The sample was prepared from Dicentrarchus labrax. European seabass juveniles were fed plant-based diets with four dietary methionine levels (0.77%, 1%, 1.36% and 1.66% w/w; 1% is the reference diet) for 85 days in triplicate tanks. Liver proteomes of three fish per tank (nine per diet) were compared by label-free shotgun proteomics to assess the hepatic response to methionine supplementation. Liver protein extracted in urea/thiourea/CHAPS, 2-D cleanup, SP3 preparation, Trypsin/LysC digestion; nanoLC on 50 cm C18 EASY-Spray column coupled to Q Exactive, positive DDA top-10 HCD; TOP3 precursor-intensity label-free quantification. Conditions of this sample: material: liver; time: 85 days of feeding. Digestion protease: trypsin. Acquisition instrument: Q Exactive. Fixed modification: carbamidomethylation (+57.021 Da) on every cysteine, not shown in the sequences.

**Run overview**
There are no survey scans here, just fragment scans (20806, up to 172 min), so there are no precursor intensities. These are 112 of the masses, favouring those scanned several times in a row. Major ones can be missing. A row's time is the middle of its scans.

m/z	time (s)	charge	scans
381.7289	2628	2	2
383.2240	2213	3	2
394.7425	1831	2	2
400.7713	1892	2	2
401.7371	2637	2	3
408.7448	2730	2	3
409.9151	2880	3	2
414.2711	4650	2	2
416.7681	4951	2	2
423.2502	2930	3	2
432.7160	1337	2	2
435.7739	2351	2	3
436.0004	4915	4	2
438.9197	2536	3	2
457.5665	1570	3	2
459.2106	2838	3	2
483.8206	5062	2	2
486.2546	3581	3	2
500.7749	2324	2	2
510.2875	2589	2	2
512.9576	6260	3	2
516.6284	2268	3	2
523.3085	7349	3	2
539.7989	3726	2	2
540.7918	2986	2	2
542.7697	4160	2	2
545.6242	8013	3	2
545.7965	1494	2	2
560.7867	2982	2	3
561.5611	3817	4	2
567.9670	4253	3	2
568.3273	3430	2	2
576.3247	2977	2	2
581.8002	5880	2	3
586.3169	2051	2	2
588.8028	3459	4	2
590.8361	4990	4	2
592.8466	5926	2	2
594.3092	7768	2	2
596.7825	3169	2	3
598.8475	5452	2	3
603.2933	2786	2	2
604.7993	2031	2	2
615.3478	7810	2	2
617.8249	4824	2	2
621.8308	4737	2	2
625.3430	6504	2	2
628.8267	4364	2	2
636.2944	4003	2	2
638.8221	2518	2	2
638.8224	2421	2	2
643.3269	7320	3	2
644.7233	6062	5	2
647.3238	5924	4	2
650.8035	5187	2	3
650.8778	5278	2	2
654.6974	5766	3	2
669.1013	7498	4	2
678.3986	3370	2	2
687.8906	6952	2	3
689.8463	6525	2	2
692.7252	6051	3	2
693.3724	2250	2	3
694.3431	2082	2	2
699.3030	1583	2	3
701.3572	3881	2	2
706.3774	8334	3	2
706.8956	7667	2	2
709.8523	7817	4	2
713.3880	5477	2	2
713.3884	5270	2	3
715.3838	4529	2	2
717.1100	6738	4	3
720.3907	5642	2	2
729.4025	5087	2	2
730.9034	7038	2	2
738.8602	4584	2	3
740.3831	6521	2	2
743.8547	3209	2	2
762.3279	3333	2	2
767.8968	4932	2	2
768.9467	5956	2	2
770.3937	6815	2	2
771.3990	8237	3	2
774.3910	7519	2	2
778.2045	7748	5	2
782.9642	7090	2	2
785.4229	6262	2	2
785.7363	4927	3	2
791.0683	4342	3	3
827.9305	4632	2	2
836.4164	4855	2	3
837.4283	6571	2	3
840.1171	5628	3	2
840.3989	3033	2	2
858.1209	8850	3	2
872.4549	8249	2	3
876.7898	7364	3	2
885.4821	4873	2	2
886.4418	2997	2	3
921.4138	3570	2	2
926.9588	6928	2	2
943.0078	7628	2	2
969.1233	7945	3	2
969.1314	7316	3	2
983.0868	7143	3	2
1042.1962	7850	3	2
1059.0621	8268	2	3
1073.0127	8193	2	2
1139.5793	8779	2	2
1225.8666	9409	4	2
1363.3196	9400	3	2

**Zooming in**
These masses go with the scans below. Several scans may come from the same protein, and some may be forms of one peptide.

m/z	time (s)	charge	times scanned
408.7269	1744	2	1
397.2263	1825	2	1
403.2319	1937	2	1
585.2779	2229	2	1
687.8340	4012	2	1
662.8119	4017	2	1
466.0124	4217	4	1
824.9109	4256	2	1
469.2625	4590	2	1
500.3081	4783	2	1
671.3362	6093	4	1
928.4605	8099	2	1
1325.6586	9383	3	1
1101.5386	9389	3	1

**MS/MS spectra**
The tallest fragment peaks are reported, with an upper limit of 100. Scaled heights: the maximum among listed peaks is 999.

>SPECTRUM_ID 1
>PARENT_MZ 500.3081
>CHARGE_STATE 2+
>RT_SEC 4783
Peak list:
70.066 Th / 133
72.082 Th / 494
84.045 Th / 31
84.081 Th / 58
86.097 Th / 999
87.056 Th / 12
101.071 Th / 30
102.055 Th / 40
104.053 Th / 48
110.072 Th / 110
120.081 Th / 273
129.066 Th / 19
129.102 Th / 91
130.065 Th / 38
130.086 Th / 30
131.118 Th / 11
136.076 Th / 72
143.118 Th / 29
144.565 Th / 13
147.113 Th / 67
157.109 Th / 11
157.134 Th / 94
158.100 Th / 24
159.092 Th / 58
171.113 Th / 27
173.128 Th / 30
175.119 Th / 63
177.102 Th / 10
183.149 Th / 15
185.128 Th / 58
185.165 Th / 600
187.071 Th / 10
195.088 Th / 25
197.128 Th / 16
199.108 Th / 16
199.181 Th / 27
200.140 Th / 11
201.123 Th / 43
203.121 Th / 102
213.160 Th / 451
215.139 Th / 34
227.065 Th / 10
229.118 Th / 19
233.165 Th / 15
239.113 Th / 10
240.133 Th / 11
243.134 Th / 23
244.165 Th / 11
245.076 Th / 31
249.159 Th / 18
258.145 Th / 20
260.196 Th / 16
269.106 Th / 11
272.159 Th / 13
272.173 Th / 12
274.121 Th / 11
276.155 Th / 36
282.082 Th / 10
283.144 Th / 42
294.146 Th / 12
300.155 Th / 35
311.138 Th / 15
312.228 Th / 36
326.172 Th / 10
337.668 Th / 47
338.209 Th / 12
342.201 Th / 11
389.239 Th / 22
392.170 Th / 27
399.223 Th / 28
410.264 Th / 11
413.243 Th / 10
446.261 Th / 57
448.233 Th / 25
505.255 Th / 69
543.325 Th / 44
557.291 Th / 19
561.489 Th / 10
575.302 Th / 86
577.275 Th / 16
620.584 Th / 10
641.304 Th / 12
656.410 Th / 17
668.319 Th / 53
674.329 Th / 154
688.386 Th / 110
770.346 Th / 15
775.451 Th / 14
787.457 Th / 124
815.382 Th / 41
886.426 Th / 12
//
Assigned peaks: 86.097 -> Imm-L/I | 185.165 -> a2 | 72.082 -> Imm-V | 213.160 -> b2 | 787.457 -> y7 | 688.386 -> y6 | 129.102 -> y1-H2O | 575.302 -> y5 | 147.113 -> y1 | 84.081 -> Imm-K-NH3 | 446.261 -> y4 | 102.055 -> Imm-E | 312.228 -> b3 | 276.155 -> y2 | 300.155 -> internal LEG | 215.139 -> internal LE-CO | 84.045 -> Imm-E-H2O | 130.086 -> y1-NH3 | 143.118 -> internal GL-CO | 399.223 -> internal VLEG | 171.113 -> internal GL | 243.134 -> internal LE | 389.239 -> y3 | 258.145 -> y2-H2O | 557.291 -> y5-H2O | 342.201 -> internal VLE | 187.071 -> internal EG
Ranked matches: {"VLVLEGLEK": 0.99}
Source protein: von Willebrand factor A domain-containing protein 8 (vwa8, A0A8C4IV58)

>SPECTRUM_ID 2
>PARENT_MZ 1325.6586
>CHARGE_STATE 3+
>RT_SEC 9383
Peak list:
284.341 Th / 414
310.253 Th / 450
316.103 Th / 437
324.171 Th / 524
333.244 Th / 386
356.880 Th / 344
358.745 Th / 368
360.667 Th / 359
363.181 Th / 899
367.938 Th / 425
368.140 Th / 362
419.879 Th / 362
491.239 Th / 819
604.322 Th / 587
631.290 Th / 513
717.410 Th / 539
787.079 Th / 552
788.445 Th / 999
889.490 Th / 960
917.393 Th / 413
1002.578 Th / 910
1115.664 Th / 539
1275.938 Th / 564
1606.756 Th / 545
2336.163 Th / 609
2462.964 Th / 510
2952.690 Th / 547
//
Assigned peaks: 788.445 -> y7 | 889.490 -> y8 | 1002.578 -> y9 | 363.181 -> y3 | 491.239 -> y4 | 604.322 -> y5 | 717.410 -> y6 | 1115.664 -> y10 | 631.290 -> b6
Ranked matches: {"ESTLEAIGYICQDIDPEQLQENANQILTAIIQGMR": 0.90}
Source protein: Importin N-terminal domain-containing protein (A0A8C4GGJ0)

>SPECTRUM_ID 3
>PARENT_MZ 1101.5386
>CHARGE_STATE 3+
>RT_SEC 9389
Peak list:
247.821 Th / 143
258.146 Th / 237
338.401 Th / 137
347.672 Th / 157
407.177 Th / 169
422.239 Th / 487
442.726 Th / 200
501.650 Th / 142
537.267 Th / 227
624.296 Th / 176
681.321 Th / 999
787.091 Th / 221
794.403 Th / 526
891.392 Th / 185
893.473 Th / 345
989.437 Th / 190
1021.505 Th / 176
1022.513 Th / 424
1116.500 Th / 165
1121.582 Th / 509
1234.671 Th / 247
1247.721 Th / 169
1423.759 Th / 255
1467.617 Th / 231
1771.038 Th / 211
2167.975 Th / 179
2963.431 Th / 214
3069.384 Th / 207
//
Assigned peaks: 681.321 -> y6 | 794.403 -> y7 | 1121.582 -> y10 | 422.239 -> y3 | 1022.513 -> y9 | 893.473 -> y8 | 1234.671 -> y11 | 258.146 -> y2-NH3 | 537.267 -> y4 | 624.296 -> y5 | 407.177 -> b3
Ranked matches: {"MFQSTAGSGGVQEDALMAVSTLVEVLGSDFQK": 0.90}
Source protein: Importin N-terminal domain-containing protein (A0A8C4GGJ0)

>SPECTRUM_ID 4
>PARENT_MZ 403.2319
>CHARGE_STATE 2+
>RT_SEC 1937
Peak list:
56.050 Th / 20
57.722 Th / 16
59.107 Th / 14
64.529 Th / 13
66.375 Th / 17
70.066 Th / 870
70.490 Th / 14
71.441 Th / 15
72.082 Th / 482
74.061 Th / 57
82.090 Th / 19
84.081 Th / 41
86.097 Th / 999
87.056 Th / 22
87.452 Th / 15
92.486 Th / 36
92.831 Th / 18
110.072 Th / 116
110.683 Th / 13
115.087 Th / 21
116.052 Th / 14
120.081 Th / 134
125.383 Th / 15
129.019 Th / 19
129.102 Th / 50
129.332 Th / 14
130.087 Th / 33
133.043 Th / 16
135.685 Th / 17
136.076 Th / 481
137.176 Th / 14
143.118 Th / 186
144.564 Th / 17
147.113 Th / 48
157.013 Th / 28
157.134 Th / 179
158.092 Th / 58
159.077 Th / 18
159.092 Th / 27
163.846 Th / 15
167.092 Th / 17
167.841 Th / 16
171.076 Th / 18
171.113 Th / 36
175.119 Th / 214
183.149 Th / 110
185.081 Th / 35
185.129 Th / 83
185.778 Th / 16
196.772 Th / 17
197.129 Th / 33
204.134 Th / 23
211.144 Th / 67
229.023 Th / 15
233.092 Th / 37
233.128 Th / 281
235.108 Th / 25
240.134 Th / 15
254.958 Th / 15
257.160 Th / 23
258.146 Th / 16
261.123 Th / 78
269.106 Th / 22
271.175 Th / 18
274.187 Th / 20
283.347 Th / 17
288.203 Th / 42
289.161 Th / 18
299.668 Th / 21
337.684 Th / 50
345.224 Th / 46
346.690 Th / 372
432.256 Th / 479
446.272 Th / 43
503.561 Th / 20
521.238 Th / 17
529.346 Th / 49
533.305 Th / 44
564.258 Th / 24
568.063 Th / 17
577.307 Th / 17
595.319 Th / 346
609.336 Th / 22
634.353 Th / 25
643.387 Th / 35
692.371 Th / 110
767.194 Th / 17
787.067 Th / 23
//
Assigned peaks: 86.097 -> Imm-L/I | 70.066 -> Imm-P | 72.082 -> Imm-V | 136.076 -> Imm-Y | 432.256 -> y4 | 346.690 -> y6^2 | 595.319 -> y5 | 233.128 -> internal PY-CO | 175.119 -> y1 | 143.118 -> internal AV-CO | 183.149 -> a2 | 692.371 -> y6 | 261.123 -> internal PY | 211.144 -> b2 | 158.092 -> y1-NH3 | 337.684 -> y6-H2O^2 | 345.224 -> y3 | 171.113 -> internal AV | 257.160 -> y2-NH3 | 274.187 -> y2 | 289.161 -> y5-H2O^2 | 159.077 -> internal SA | 577.307 -> y5-H2O | 258.146 -> internal SAV | 240.134 -> internal SAV-H2O
Ranked matches: {"LPYSAVR": 0.99}
Source protein: Complement component c3-1 (C3, F8R8R0)

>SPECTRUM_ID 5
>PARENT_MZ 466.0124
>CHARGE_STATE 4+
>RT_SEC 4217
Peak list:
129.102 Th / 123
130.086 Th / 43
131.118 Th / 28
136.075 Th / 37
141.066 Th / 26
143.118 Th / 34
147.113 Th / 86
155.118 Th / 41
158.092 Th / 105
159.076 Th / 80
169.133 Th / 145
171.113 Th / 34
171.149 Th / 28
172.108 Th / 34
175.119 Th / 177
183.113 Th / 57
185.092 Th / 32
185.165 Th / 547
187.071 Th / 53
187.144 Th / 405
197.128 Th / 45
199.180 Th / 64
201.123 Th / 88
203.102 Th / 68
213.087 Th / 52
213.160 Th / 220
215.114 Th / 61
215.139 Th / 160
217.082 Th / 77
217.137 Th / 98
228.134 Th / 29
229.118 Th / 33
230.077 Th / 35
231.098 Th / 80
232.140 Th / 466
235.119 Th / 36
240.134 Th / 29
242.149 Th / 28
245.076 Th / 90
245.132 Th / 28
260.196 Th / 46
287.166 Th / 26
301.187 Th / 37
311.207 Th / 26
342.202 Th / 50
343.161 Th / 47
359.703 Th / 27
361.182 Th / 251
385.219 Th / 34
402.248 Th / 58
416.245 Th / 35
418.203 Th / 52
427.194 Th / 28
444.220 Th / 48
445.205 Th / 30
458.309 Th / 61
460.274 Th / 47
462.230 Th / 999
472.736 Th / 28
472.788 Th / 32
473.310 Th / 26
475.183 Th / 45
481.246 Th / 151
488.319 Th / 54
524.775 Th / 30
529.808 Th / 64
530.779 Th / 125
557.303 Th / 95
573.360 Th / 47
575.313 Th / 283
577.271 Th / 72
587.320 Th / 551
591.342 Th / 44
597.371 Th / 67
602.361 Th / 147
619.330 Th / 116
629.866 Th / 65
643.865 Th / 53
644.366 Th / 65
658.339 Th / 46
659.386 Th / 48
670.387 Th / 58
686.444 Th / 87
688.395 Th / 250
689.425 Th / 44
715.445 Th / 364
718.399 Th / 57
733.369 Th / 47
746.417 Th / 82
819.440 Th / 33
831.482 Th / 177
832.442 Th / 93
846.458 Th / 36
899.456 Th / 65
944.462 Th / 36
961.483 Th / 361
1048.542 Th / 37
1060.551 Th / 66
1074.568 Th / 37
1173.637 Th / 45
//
Assigned peaks: 462.230 -> y4 | 587.320 -> b10^2 | 185.165 -> a2 | 232.140 -> y2 | 187.144 -> internal LT-CO | 575.313 -> y5 | 361.182 -> y3 | 688.395 -> y6 | 213.160 -> b2 | 831.482 -> b7 | 175.119 -> y1 | 215.139 -> internal LT | 158.092 -> y1-NH3 | 557.303 -> y5-H2O | 201.123 -> internal VE-CO | 159.076 -> internal EG-CO | 231.098 -> internal TE | 577.271 -> internal PHIND | 203.102 -> internal TE-CO | 597.371 -> b5 | 644.366 -> b11^2 M+1 | 899.456 -> y8-H2O | 529.808 -> b9^2 | 215.114 -> y2-NH3 | 670.387 -> y6-H2O | 187.071 -> internal EG | 643.865 -> b11^2 | 213.087 -> internal TE-H2O | 342.202 -> b3 | 444.220 -> y4-H2O | 343.161 -> internal IND | 197.128 -> internal LT-H2O | 1173.637 -> b10 | 235.119 -> internal PH | 230.077 -> internal ND | 416.245 -> b7^2 | 385.219 -> internal EVR | 229.118 -> internal VE | 472.788 -> b8^2 | 445.205 -> y4-NH3 | 228.134 -> internal IN
Ranked matches: {"LVEVRPHINDLLTEGR": 0.99}
Source protein: Importin N-terminal domain-containing protein (A0A8C4GGJ0)

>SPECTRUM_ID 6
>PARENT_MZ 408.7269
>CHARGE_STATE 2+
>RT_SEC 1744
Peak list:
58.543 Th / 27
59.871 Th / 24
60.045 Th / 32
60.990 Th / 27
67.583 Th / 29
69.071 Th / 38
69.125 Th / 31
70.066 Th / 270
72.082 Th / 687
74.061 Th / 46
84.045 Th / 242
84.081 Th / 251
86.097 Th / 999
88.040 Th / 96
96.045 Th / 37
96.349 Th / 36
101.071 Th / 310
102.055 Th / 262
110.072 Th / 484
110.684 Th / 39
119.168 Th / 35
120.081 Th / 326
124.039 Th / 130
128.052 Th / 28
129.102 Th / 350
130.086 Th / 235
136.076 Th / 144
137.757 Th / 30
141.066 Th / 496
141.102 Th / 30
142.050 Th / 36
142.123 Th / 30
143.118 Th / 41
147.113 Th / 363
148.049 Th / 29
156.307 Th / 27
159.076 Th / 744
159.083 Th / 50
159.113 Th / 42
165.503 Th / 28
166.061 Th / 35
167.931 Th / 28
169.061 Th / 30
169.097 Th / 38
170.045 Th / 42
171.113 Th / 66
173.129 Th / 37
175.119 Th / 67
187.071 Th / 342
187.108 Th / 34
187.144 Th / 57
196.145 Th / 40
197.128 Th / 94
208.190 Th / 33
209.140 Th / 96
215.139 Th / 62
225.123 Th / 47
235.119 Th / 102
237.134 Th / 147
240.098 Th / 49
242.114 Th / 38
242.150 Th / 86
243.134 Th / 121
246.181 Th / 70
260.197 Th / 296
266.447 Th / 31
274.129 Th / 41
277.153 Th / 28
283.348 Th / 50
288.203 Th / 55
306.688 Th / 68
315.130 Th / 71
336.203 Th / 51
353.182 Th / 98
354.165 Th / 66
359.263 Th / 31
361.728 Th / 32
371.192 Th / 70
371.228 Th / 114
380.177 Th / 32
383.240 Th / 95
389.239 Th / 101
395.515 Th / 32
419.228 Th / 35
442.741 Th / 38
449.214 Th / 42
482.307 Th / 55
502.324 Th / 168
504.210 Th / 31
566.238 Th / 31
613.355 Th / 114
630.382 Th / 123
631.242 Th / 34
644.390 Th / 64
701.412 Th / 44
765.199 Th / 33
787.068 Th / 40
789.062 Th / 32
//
Assigned peaks: 86.097 -> Imm-L/I | 159.076 -> a2 | 147.113 -> y1 | 129.102 -> y1-H2O | 187.071 -> b2 | 101.071 -> Imm-Q | 260.197 -> y2 | 102.055 -> Imm-E | 84.081 -> Imm-K-NH3 | 84.045 -> Imm-E-H2O | 130.086 -> y1-NH3 | 502.324 -> y4 | 630.382 -> y5 | 371.228 -> y3-H2O | 613.355 -> y5-NH3 | 389.239 -> y3 | 353.182 -> internal EQL-H2O | 315.130 -> b3 | 371.192 -> internal EQL | 306.688 -> y5-H2O^2 | 169.061 -> b2-H2O
Ranked matches: {"GEQLELK": 0.30, "GEQLEIK": 0.30, "GEQIEIK": 0.30}
The sequence fits with Ile and with Leu.
Source protein: Complement component c3-1 (C3, F8R8R0)

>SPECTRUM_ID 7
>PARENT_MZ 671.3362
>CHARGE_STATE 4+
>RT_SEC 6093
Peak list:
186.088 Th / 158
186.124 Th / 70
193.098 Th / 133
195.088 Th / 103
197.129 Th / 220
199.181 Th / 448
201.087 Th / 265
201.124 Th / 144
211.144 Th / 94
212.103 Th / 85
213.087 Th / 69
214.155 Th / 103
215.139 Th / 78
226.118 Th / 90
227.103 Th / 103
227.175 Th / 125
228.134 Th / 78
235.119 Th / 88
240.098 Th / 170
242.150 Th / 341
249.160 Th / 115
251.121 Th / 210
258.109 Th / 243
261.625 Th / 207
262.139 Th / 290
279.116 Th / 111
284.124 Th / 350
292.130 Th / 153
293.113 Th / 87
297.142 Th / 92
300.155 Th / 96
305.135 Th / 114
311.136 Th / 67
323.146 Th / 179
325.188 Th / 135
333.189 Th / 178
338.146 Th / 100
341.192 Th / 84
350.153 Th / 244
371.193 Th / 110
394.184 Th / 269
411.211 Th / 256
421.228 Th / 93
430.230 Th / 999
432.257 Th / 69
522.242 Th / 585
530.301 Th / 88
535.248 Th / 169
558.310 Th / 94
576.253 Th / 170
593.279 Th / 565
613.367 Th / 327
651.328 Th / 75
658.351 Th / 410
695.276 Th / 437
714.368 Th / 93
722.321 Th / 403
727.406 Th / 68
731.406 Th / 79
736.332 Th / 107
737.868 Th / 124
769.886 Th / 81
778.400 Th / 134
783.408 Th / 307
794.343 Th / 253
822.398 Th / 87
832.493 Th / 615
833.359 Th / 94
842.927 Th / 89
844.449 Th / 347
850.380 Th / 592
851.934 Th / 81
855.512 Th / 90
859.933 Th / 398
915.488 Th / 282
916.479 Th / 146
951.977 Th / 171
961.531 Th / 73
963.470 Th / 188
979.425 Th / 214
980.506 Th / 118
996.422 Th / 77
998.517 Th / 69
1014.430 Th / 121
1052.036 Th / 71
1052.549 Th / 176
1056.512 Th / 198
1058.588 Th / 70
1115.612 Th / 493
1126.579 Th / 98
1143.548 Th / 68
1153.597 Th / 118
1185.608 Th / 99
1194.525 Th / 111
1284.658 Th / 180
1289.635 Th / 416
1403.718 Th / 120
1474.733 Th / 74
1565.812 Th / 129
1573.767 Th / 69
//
Assigned peaks: 430.230 -> y4 | 850.380 -> b8 | 522.242 -> b5 | 593.279 -> b6 | 722.321 -> b7 | 859.933 -> y14^2 | 284.124 -> internal PAD | 262.139 -> y2 | 394.184 -> b4 | 261.625 -> b5^2 | 963.470 -> b9 | 323.146 -> b3 | 576.253 -> b6-NH3 | 916.479 -> y15^2 | 778.400 -> y13^2 | 980.506 -> y16^2 | 305.135 -> b3-H2O | 371.193 -> internal EQI | 195.088 -> b2 | 1185.608 -> y10 | 833.359 -> b8-NH3 | 714.368 -> y12^2 | 297.142 -> b6^2 | 769.886 -> y13-NH3^2
Ranked matches: {"HGQAQAEQIYQELLERDLEPADK with an M+1 precursor": 0.99}
Source protein: Interferon-induced protein with tetratricopeptide repeats 1-like (A0A8C4E7B8)

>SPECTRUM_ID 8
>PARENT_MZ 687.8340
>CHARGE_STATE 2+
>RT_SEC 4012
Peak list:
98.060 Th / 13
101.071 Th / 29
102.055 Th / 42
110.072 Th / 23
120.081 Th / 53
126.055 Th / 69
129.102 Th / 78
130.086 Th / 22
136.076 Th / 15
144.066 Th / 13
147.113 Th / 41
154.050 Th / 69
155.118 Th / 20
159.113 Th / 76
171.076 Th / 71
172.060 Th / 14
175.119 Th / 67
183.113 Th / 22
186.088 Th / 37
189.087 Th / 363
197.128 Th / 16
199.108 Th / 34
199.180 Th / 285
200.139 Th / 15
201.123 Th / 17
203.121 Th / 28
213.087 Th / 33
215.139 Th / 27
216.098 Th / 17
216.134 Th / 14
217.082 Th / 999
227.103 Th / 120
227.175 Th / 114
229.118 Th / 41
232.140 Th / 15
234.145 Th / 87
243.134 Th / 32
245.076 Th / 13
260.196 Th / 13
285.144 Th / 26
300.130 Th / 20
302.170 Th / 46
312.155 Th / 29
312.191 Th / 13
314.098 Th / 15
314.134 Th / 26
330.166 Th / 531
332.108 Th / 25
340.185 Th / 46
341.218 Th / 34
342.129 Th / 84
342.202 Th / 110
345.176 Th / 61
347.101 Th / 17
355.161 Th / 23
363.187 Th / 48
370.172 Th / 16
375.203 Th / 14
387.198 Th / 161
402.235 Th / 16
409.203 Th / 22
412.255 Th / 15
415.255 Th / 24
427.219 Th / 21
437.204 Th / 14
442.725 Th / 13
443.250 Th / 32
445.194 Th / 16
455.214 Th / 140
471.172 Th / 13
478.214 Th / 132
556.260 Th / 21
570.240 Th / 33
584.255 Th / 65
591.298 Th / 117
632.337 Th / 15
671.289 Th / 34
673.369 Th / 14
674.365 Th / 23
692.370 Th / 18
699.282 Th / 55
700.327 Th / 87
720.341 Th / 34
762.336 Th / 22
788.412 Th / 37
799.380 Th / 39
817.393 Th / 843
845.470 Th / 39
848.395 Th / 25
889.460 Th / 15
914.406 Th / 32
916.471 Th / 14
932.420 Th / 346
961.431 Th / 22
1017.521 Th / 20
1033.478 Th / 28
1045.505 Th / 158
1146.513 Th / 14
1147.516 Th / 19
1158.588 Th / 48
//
Assigned peaks: 217.082 -> b2 | 817.393 -> y7 | 330.166 -> b3 | 189.087 -> a2 | 932.420 -> y8 | 1045.505 -> y9 | 455.214 -> internal IDPE | 478.214 -> y4 | 227.103 -> internal PE | 591.298 -> y5 | 342.202 -> internal LID | 234.145 -> y2 | 342.129 -> internal DPE | 129.102 -> y1-H2O | 584.255 -> internal PEIDE | 345.176 -> y3-H2O | 1158.588 -> y10 | 363.187 -> y3 | 302.170 -> a3 | 340.185 -> internal PEI | 102.055 -> Imm-E | 147.113 -> y1 | 229.118 -> internal ID | 799.380 -> y7-H2O | 199.108 -> internal PE-CO | 671.289 -> internal PEIDES | 720.341 -> y6 | 213.087 -> internal DP | 243.134 -> internal EL | 914.406 -> y8-H2O | 443.250 -> b4 | 312.155 -> b3-H2O | 215.139 -> internal EL-CO | 332.108 -> internal DES | 415.255 -> a4 | 130.086 -> y1-NH3 | 409.203 -> y7^2 | 201.123 -> internal ID-CO | 445.194 -> internal IDES | 314.098 -> internal DES-H2O | 216.134 -> y2-H2O | 245.076 -> internal DE
Ranked matches: {"SELIDPEIDESK": 0.99}
Source protein: SERPINE1 mRNA binding protein 1a (serbp1a, A0A8C4HD50)
Further peaks fit a co-eluting peptide: LINANFPTDPDR (2+), giving 175.119 -> y1 | 227.175 -> b2 | 341.218 -> b3 | 387.198 -> y3 | 412.255 -> b4 | 673.369 -> b6 | 700.327 -> y6 | 961.431 -> y8 | 1146.513 -> y10

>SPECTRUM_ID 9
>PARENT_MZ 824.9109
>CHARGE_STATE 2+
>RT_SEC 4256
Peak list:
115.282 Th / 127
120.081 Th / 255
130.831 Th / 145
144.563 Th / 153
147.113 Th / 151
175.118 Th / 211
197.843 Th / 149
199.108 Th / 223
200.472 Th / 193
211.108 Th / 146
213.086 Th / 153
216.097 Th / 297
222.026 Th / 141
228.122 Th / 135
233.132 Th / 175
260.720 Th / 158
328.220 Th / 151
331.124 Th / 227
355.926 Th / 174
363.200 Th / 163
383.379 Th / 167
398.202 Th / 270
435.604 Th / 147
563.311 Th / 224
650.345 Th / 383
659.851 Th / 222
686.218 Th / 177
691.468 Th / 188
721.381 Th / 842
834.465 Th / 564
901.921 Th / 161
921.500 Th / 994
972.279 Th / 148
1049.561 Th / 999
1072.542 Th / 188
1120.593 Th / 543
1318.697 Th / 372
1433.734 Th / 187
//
Assigned peaks: 1049.561 -> y10 | 921.500 -> y9 | 721.381 -> y7 | 834.465 -> y8 | 1120.593 -> y11 | 650.345 -> y6 | 1318.697 -> y13 | 216.097 -> b2 | 398.202 -> internal PTAQ | 331.124 -> b3 | 563.311 -> y5 | 199.108 -> internal PT | 659.851 -> y13^2 | 175.118 -> y1 | 1433.734 -> y14 | 363.200 -> y3 | 213.086 -> internal DP
Ranked matches: {"TNDPTAQSLASSLSTR": 0.99}
Source protein: von Willebrand factor A domain-containing protein 8 (vwa8, A0A8C4IV58)

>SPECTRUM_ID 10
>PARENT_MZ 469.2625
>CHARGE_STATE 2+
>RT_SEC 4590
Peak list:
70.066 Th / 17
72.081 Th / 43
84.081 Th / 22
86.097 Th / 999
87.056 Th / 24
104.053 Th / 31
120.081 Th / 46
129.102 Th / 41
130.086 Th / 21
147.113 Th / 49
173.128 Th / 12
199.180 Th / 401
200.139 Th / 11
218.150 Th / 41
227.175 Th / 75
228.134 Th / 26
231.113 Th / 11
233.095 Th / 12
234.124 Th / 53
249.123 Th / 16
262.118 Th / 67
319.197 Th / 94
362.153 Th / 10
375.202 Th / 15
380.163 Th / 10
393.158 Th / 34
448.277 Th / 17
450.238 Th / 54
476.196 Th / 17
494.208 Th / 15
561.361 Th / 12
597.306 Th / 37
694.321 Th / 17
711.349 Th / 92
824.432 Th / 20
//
Assigned peaks: 86.097 -> Imm-L/I | 199.180 -> a2 | 319.197 -> y3 | 711.349 -> y6 | 227.175 -> b2 | 262.118 -> internal NF | 450.238 -> y4 | 234.124 -> internal NF-CO | 147.113 -> y1 | 120.081 -> Imm-F | 129.102 -> y1-H2O | 218.150 -> y2 | 597.306 -> y5 | 393.158 -> internal NFM | 104.053 -> Imm-M | 228.134 -> internal LN | 87.056 -> Imm-N | 84.081 -> Imm-K-NH3 | 130.086 -> y1-NH3 | 824.432 -> y7 | 694.321 -> y6-NH3 | 375.202 -> internal LNF | 494.208 -> internal NFMT | 233.095 -> internal MT | 200.139 -> y2-H2O | 362.153 -> internal FMT-H2O | 380.163 -> internal FMT
Ranked matches: {"LLNFMTAK": 0.99}
Source protein: Histamine N-methyltransferase (LOC127366064, A0A8C4NUR8)

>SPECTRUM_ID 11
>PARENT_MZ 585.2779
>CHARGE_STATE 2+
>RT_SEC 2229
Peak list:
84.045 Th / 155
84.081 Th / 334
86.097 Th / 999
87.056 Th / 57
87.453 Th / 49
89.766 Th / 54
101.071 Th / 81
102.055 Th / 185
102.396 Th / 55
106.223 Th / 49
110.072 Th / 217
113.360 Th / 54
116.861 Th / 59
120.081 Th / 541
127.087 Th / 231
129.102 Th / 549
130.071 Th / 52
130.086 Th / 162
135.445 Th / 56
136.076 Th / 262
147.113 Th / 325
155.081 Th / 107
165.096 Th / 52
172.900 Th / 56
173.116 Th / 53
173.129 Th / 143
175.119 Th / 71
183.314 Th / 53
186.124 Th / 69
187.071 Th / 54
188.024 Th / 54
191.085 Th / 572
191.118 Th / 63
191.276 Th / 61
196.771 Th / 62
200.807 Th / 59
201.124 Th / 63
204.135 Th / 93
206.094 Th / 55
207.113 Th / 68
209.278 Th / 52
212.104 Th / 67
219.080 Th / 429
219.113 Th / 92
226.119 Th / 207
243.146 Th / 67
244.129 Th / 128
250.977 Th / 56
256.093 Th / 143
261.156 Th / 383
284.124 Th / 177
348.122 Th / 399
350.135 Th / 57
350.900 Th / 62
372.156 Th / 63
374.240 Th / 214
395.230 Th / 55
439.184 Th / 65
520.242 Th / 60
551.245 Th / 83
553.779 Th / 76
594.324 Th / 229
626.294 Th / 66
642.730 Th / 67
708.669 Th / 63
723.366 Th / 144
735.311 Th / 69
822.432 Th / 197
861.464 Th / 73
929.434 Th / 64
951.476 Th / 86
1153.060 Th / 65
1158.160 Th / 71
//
Assigned peaks: 86.097 -> Imm-L/I | 191.085 -> a2 | 129.102 -> y1-H2O | 219.080 -> b2 | 348.122 -> b3 | 261.156 -> y2 | 84.081 -> Imm-K-NH3 | 147.113 -> y1 | 136.076 -> Imm-Y | 594.324 -> y5 | 374.240 -> y3 | 822.432 -> y7 | 102.055 -> Imm-E | 284.124 -> b3-CH4SO | 130.086 -> y1-NH3 | 84.045 -> Imm-E-H2O | 723.366 -> y6 | 244.129 -> y2-NH3 | 155.081 -> b2-CH4SO | 951.476 -> y8 | 243.146 -> y2-H2O | 87.056 -> Imm-N | 350.135 -> internal EGY | 187.071 -> internal EG
Ranked matches: {"M[Oxidation]AEVEGYINK": 0.99}
Source protein: Serpin domain-containing protein (LOC127368456, A0A8C4H2Q1)

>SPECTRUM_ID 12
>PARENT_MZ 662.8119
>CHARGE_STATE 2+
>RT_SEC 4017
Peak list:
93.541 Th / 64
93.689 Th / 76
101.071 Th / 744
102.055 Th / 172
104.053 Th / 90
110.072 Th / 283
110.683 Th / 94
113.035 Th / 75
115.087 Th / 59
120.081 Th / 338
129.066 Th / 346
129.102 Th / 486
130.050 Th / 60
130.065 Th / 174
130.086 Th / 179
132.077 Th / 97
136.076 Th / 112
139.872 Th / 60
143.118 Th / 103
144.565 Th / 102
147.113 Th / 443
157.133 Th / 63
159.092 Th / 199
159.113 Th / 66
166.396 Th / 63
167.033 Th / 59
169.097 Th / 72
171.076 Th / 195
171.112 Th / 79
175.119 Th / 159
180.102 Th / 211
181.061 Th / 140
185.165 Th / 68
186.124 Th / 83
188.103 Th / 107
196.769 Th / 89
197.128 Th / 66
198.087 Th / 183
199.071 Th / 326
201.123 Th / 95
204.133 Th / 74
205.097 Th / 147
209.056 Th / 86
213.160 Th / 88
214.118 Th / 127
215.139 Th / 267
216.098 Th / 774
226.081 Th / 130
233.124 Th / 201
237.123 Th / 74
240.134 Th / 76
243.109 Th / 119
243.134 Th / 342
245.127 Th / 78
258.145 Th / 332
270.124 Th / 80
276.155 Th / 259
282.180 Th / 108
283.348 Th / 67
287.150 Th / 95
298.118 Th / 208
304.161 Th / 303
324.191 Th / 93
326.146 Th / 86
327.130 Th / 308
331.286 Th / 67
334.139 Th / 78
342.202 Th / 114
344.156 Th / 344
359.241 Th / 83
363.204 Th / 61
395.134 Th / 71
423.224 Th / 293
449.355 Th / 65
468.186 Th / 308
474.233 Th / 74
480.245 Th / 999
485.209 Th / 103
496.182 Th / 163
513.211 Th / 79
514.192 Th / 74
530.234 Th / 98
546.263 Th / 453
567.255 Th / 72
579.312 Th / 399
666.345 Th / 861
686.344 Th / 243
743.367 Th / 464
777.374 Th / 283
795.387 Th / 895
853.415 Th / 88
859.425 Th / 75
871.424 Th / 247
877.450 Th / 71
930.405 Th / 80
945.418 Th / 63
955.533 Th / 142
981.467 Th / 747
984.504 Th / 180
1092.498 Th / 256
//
Assigned peaks: 480.245 -> y4 | 795.387 -> y7 | 666.345 -> y6 | 216.098 -> b2 | 981.467 -> y8 | 101.071 -> Imm-Q | 129.102 -> y1-H2O | 546.263 -> y9-H2O^2 | 147.113 -> y1 | 579.312 -> y5 | 344.156 -> b3 | 120.081 -> Imm-F | 258.145 -> y2-H2O | 199.071 -> b2-NH3 | 327.130 -> b3-NH3 | 423.224 -> y3 | 777.374 -> y7-H2O | 276.155 -> y2 | 1092.498 -> y9-NH3 | 159.092 -> Imm-W | 198.087 -> b2-H2O | 130.086 -> y1-NH3 | 102.055 -> Imm-E | 205.097 -> internal GF | 243.109 -> internal NQ | 188.103 -> a2 | 530.234 -> b4 | 326.146 -> b3-H2O | 513.211 -> b4-NH3 | 334.139 -> internal GFE
Ranked matches: {"TNQWESVGFEK": 0.99}
Source protein: Complement component c3-1 (C3, F8R8R0)

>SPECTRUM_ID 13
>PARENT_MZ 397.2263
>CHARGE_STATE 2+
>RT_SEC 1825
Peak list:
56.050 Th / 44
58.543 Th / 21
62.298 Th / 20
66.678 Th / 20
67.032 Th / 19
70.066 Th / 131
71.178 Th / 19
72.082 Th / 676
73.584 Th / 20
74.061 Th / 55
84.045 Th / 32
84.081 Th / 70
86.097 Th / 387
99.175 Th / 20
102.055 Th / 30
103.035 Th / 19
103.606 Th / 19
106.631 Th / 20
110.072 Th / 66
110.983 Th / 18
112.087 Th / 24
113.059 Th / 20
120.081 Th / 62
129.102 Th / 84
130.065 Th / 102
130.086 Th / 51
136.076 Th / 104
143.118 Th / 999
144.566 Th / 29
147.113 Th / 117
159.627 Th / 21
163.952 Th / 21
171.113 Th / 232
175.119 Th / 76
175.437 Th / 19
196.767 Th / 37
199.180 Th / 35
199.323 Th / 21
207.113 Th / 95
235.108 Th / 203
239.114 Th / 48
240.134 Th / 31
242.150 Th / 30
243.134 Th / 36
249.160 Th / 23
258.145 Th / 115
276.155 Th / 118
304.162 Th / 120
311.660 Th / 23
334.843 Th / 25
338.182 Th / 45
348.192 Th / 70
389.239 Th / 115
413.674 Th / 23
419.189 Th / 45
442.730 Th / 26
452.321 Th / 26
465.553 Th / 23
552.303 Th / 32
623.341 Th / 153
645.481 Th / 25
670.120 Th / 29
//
Assigned peaks: 143.118 -> a2 | 72.082 -> Imm-V | 86.097 -> Imm-L/I | 171.113 -> b2 | 235.108 -> internal AY | 623.341 -> y5 | 276.155 -> y2 | 147.113 -> y1 | 389.239 -> y3 | 258.145 -> y2-H2O | 136.076 -> Imm-Y | 207.113 -> internal AY-CO | 129.102 -> y1-H2O | 348.192 -> internal AYL | 84.081 -> Imm-K-NH3 | 130.086 -> y1-NH3 | 243.134 -> internal LE | 84.045 -> Imm-E-H2O | 552.303 -> y4 | 242.150 -> b3 | 102.055 -> Imm-E
Ranked matches: {"AVAYLEK": 0.98}
Source protein: Complement component c3-1 (C3, F8R8R0)

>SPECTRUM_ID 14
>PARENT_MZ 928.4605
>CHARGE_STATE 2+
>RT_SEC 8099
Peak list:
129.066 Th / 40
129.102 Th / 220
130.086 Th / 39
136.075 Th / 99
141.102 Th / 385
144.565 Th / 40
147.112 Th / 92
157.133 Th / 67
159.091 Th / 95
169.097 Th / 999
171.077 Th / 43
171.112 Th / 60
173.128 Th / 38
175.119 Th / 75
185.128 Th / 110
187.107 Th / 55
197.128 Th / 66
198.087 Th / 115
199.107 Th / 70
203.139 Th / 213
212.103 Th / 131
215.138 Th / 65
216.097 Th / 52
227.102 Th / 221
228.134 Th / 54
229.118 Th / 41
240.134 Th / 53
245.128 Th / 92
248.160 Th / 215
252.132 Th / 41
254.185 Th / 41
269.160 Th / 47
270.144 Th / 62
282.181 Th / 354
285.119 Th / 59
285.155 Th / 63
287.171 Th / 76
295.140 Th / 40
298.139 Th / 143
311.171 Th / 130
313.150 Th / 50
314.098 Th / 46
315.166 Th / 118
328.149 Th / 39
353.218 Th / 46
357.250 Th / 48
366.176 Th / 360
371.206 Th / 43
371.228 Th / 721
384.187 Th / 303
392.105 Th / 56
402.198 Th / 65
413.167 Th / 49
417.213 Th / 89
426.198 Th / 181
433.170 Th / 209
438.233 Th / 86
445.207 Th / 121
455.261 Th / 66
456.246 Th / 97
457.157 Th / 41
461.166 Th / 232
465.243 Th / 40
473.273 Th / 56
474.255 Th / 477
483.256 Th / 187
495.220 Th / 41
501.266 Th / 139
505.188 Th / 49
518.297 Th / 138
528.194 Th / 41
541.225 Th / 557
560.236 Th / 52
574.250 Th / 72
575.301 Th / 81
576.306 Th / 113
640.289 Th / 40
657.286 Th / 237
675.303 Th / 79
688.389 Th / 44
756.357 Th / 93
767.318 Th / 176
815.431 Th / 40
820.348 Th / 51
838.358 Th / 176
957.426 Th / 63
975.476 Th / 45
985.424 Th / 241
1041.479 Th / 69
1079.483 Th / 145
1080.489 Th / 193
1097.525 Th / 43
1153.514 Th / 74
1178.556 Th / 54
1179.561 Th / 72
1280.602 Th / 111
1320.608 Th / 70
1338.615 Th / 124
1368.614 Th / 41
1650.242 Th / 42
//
Assigned peaks: 371.228 -> y4 | 384.187 -> b5-H2O | 203.139 -> y2 | 483.256 -> b6-H2O | 501.266 -> b6 | 518.297 -> y5 | 1338.615 -> b14 | 315.166 -> b4 | 198.087 -> b3-H2O | 185.128 -> y2-H2O | 287.171 -> a4 | 1320.608 -> b14-H2O | 1041.479 -> b11 | 402.198 -> b5 | 473.273 -> a6 | 216.097 -> b3 | 353.218 -> y4-H2O | 815.431 -> y8
Ranked matches: {"ASGVSVPNVDDPEAFPALA": 0.90}
Source protein: a variant or close relative of SERPINE1 mRNA binding protein 1a (serbp1a, A0A8C4HD50)

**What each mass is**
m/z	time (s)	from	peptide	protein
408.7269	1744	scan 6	GEQLELK (I or L uncertain)	Complement component c3-1 (F8R8R0)
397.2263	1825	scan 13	AVAYLEK	Complement component c3-1 (F8R8R0)
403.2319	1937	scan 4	LPYSAVR	Complement component c3-1 (F8R8R0)
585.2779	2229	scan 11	M[Oxidation]AEVEGYINK	Serpin domain-containing protein (A0A8C4H2Q1)
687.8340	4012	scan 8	SELIDPEIDESK	serbp1a
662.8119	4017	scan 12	TNQWESVGFEK	Complement component c3-1 (F8R8R0)
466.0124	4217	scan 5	LVEVRPHINDLLTEGR	Importin N-terminal domain-containing protein (A0A8C4GGJ0)
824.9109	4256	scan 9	TNDPTAQSLASSLSTR	vwa8
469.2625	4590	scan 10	LLNFMTAK	Histamine N-methyltransferase (A0A8C4NUR8)
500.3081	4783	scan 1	VLVLEGLEK	vwa8
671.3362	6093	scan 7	HGQAQAEQIYQELLERDLEPADK with an M+1 precursor	Interferon-induced protein with tetratricopeptide repeats 1-like (A0A8C4E7B8)
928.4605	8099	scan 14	ASGVSVPNVDDPEAFPALA	a variant or close relative of serbp1a
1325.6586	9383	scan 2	ESTLEAIGYICQDIDPEQLQENANQILTAIIQGMR	Importin N-terminal domain-containing protein (A0A8C4GGJ0)
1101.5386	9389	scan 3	MFQSTAGSGGVQEDALMAVSTLVEVLGSDFQK	Importin N-terminal domain-containing protein (A0A8C4GGJ0)

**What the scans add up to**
- Scans 1 and 9: 2 peptides of von Willebrand factor A domain-containing protein 8 (vwa8, A0A8C4IV58). These scans cover residues 164-172 and 642-657 of its 1902 residues.
- Scans 2, 3 and 5: 3 peptides of Importin N-terminal domain-containing protein (A0A8C4GGJ0). These scans cover residues 148-182, 616-647 and 838-853 of its 878 residues.
- Scans 4, 6, 12 and 13: 4 peptides of Complement component c3-1 (C3, F8R8R0). These scans cover residues 826-839, 1022-1032 and 1162-1168 of its 1653 residues.
- Scans 8 and 14: 2 peptides of SERPINE1 mRNA binding protein 1a (serbp1a, A0A8C4HD50) or of its close relatives.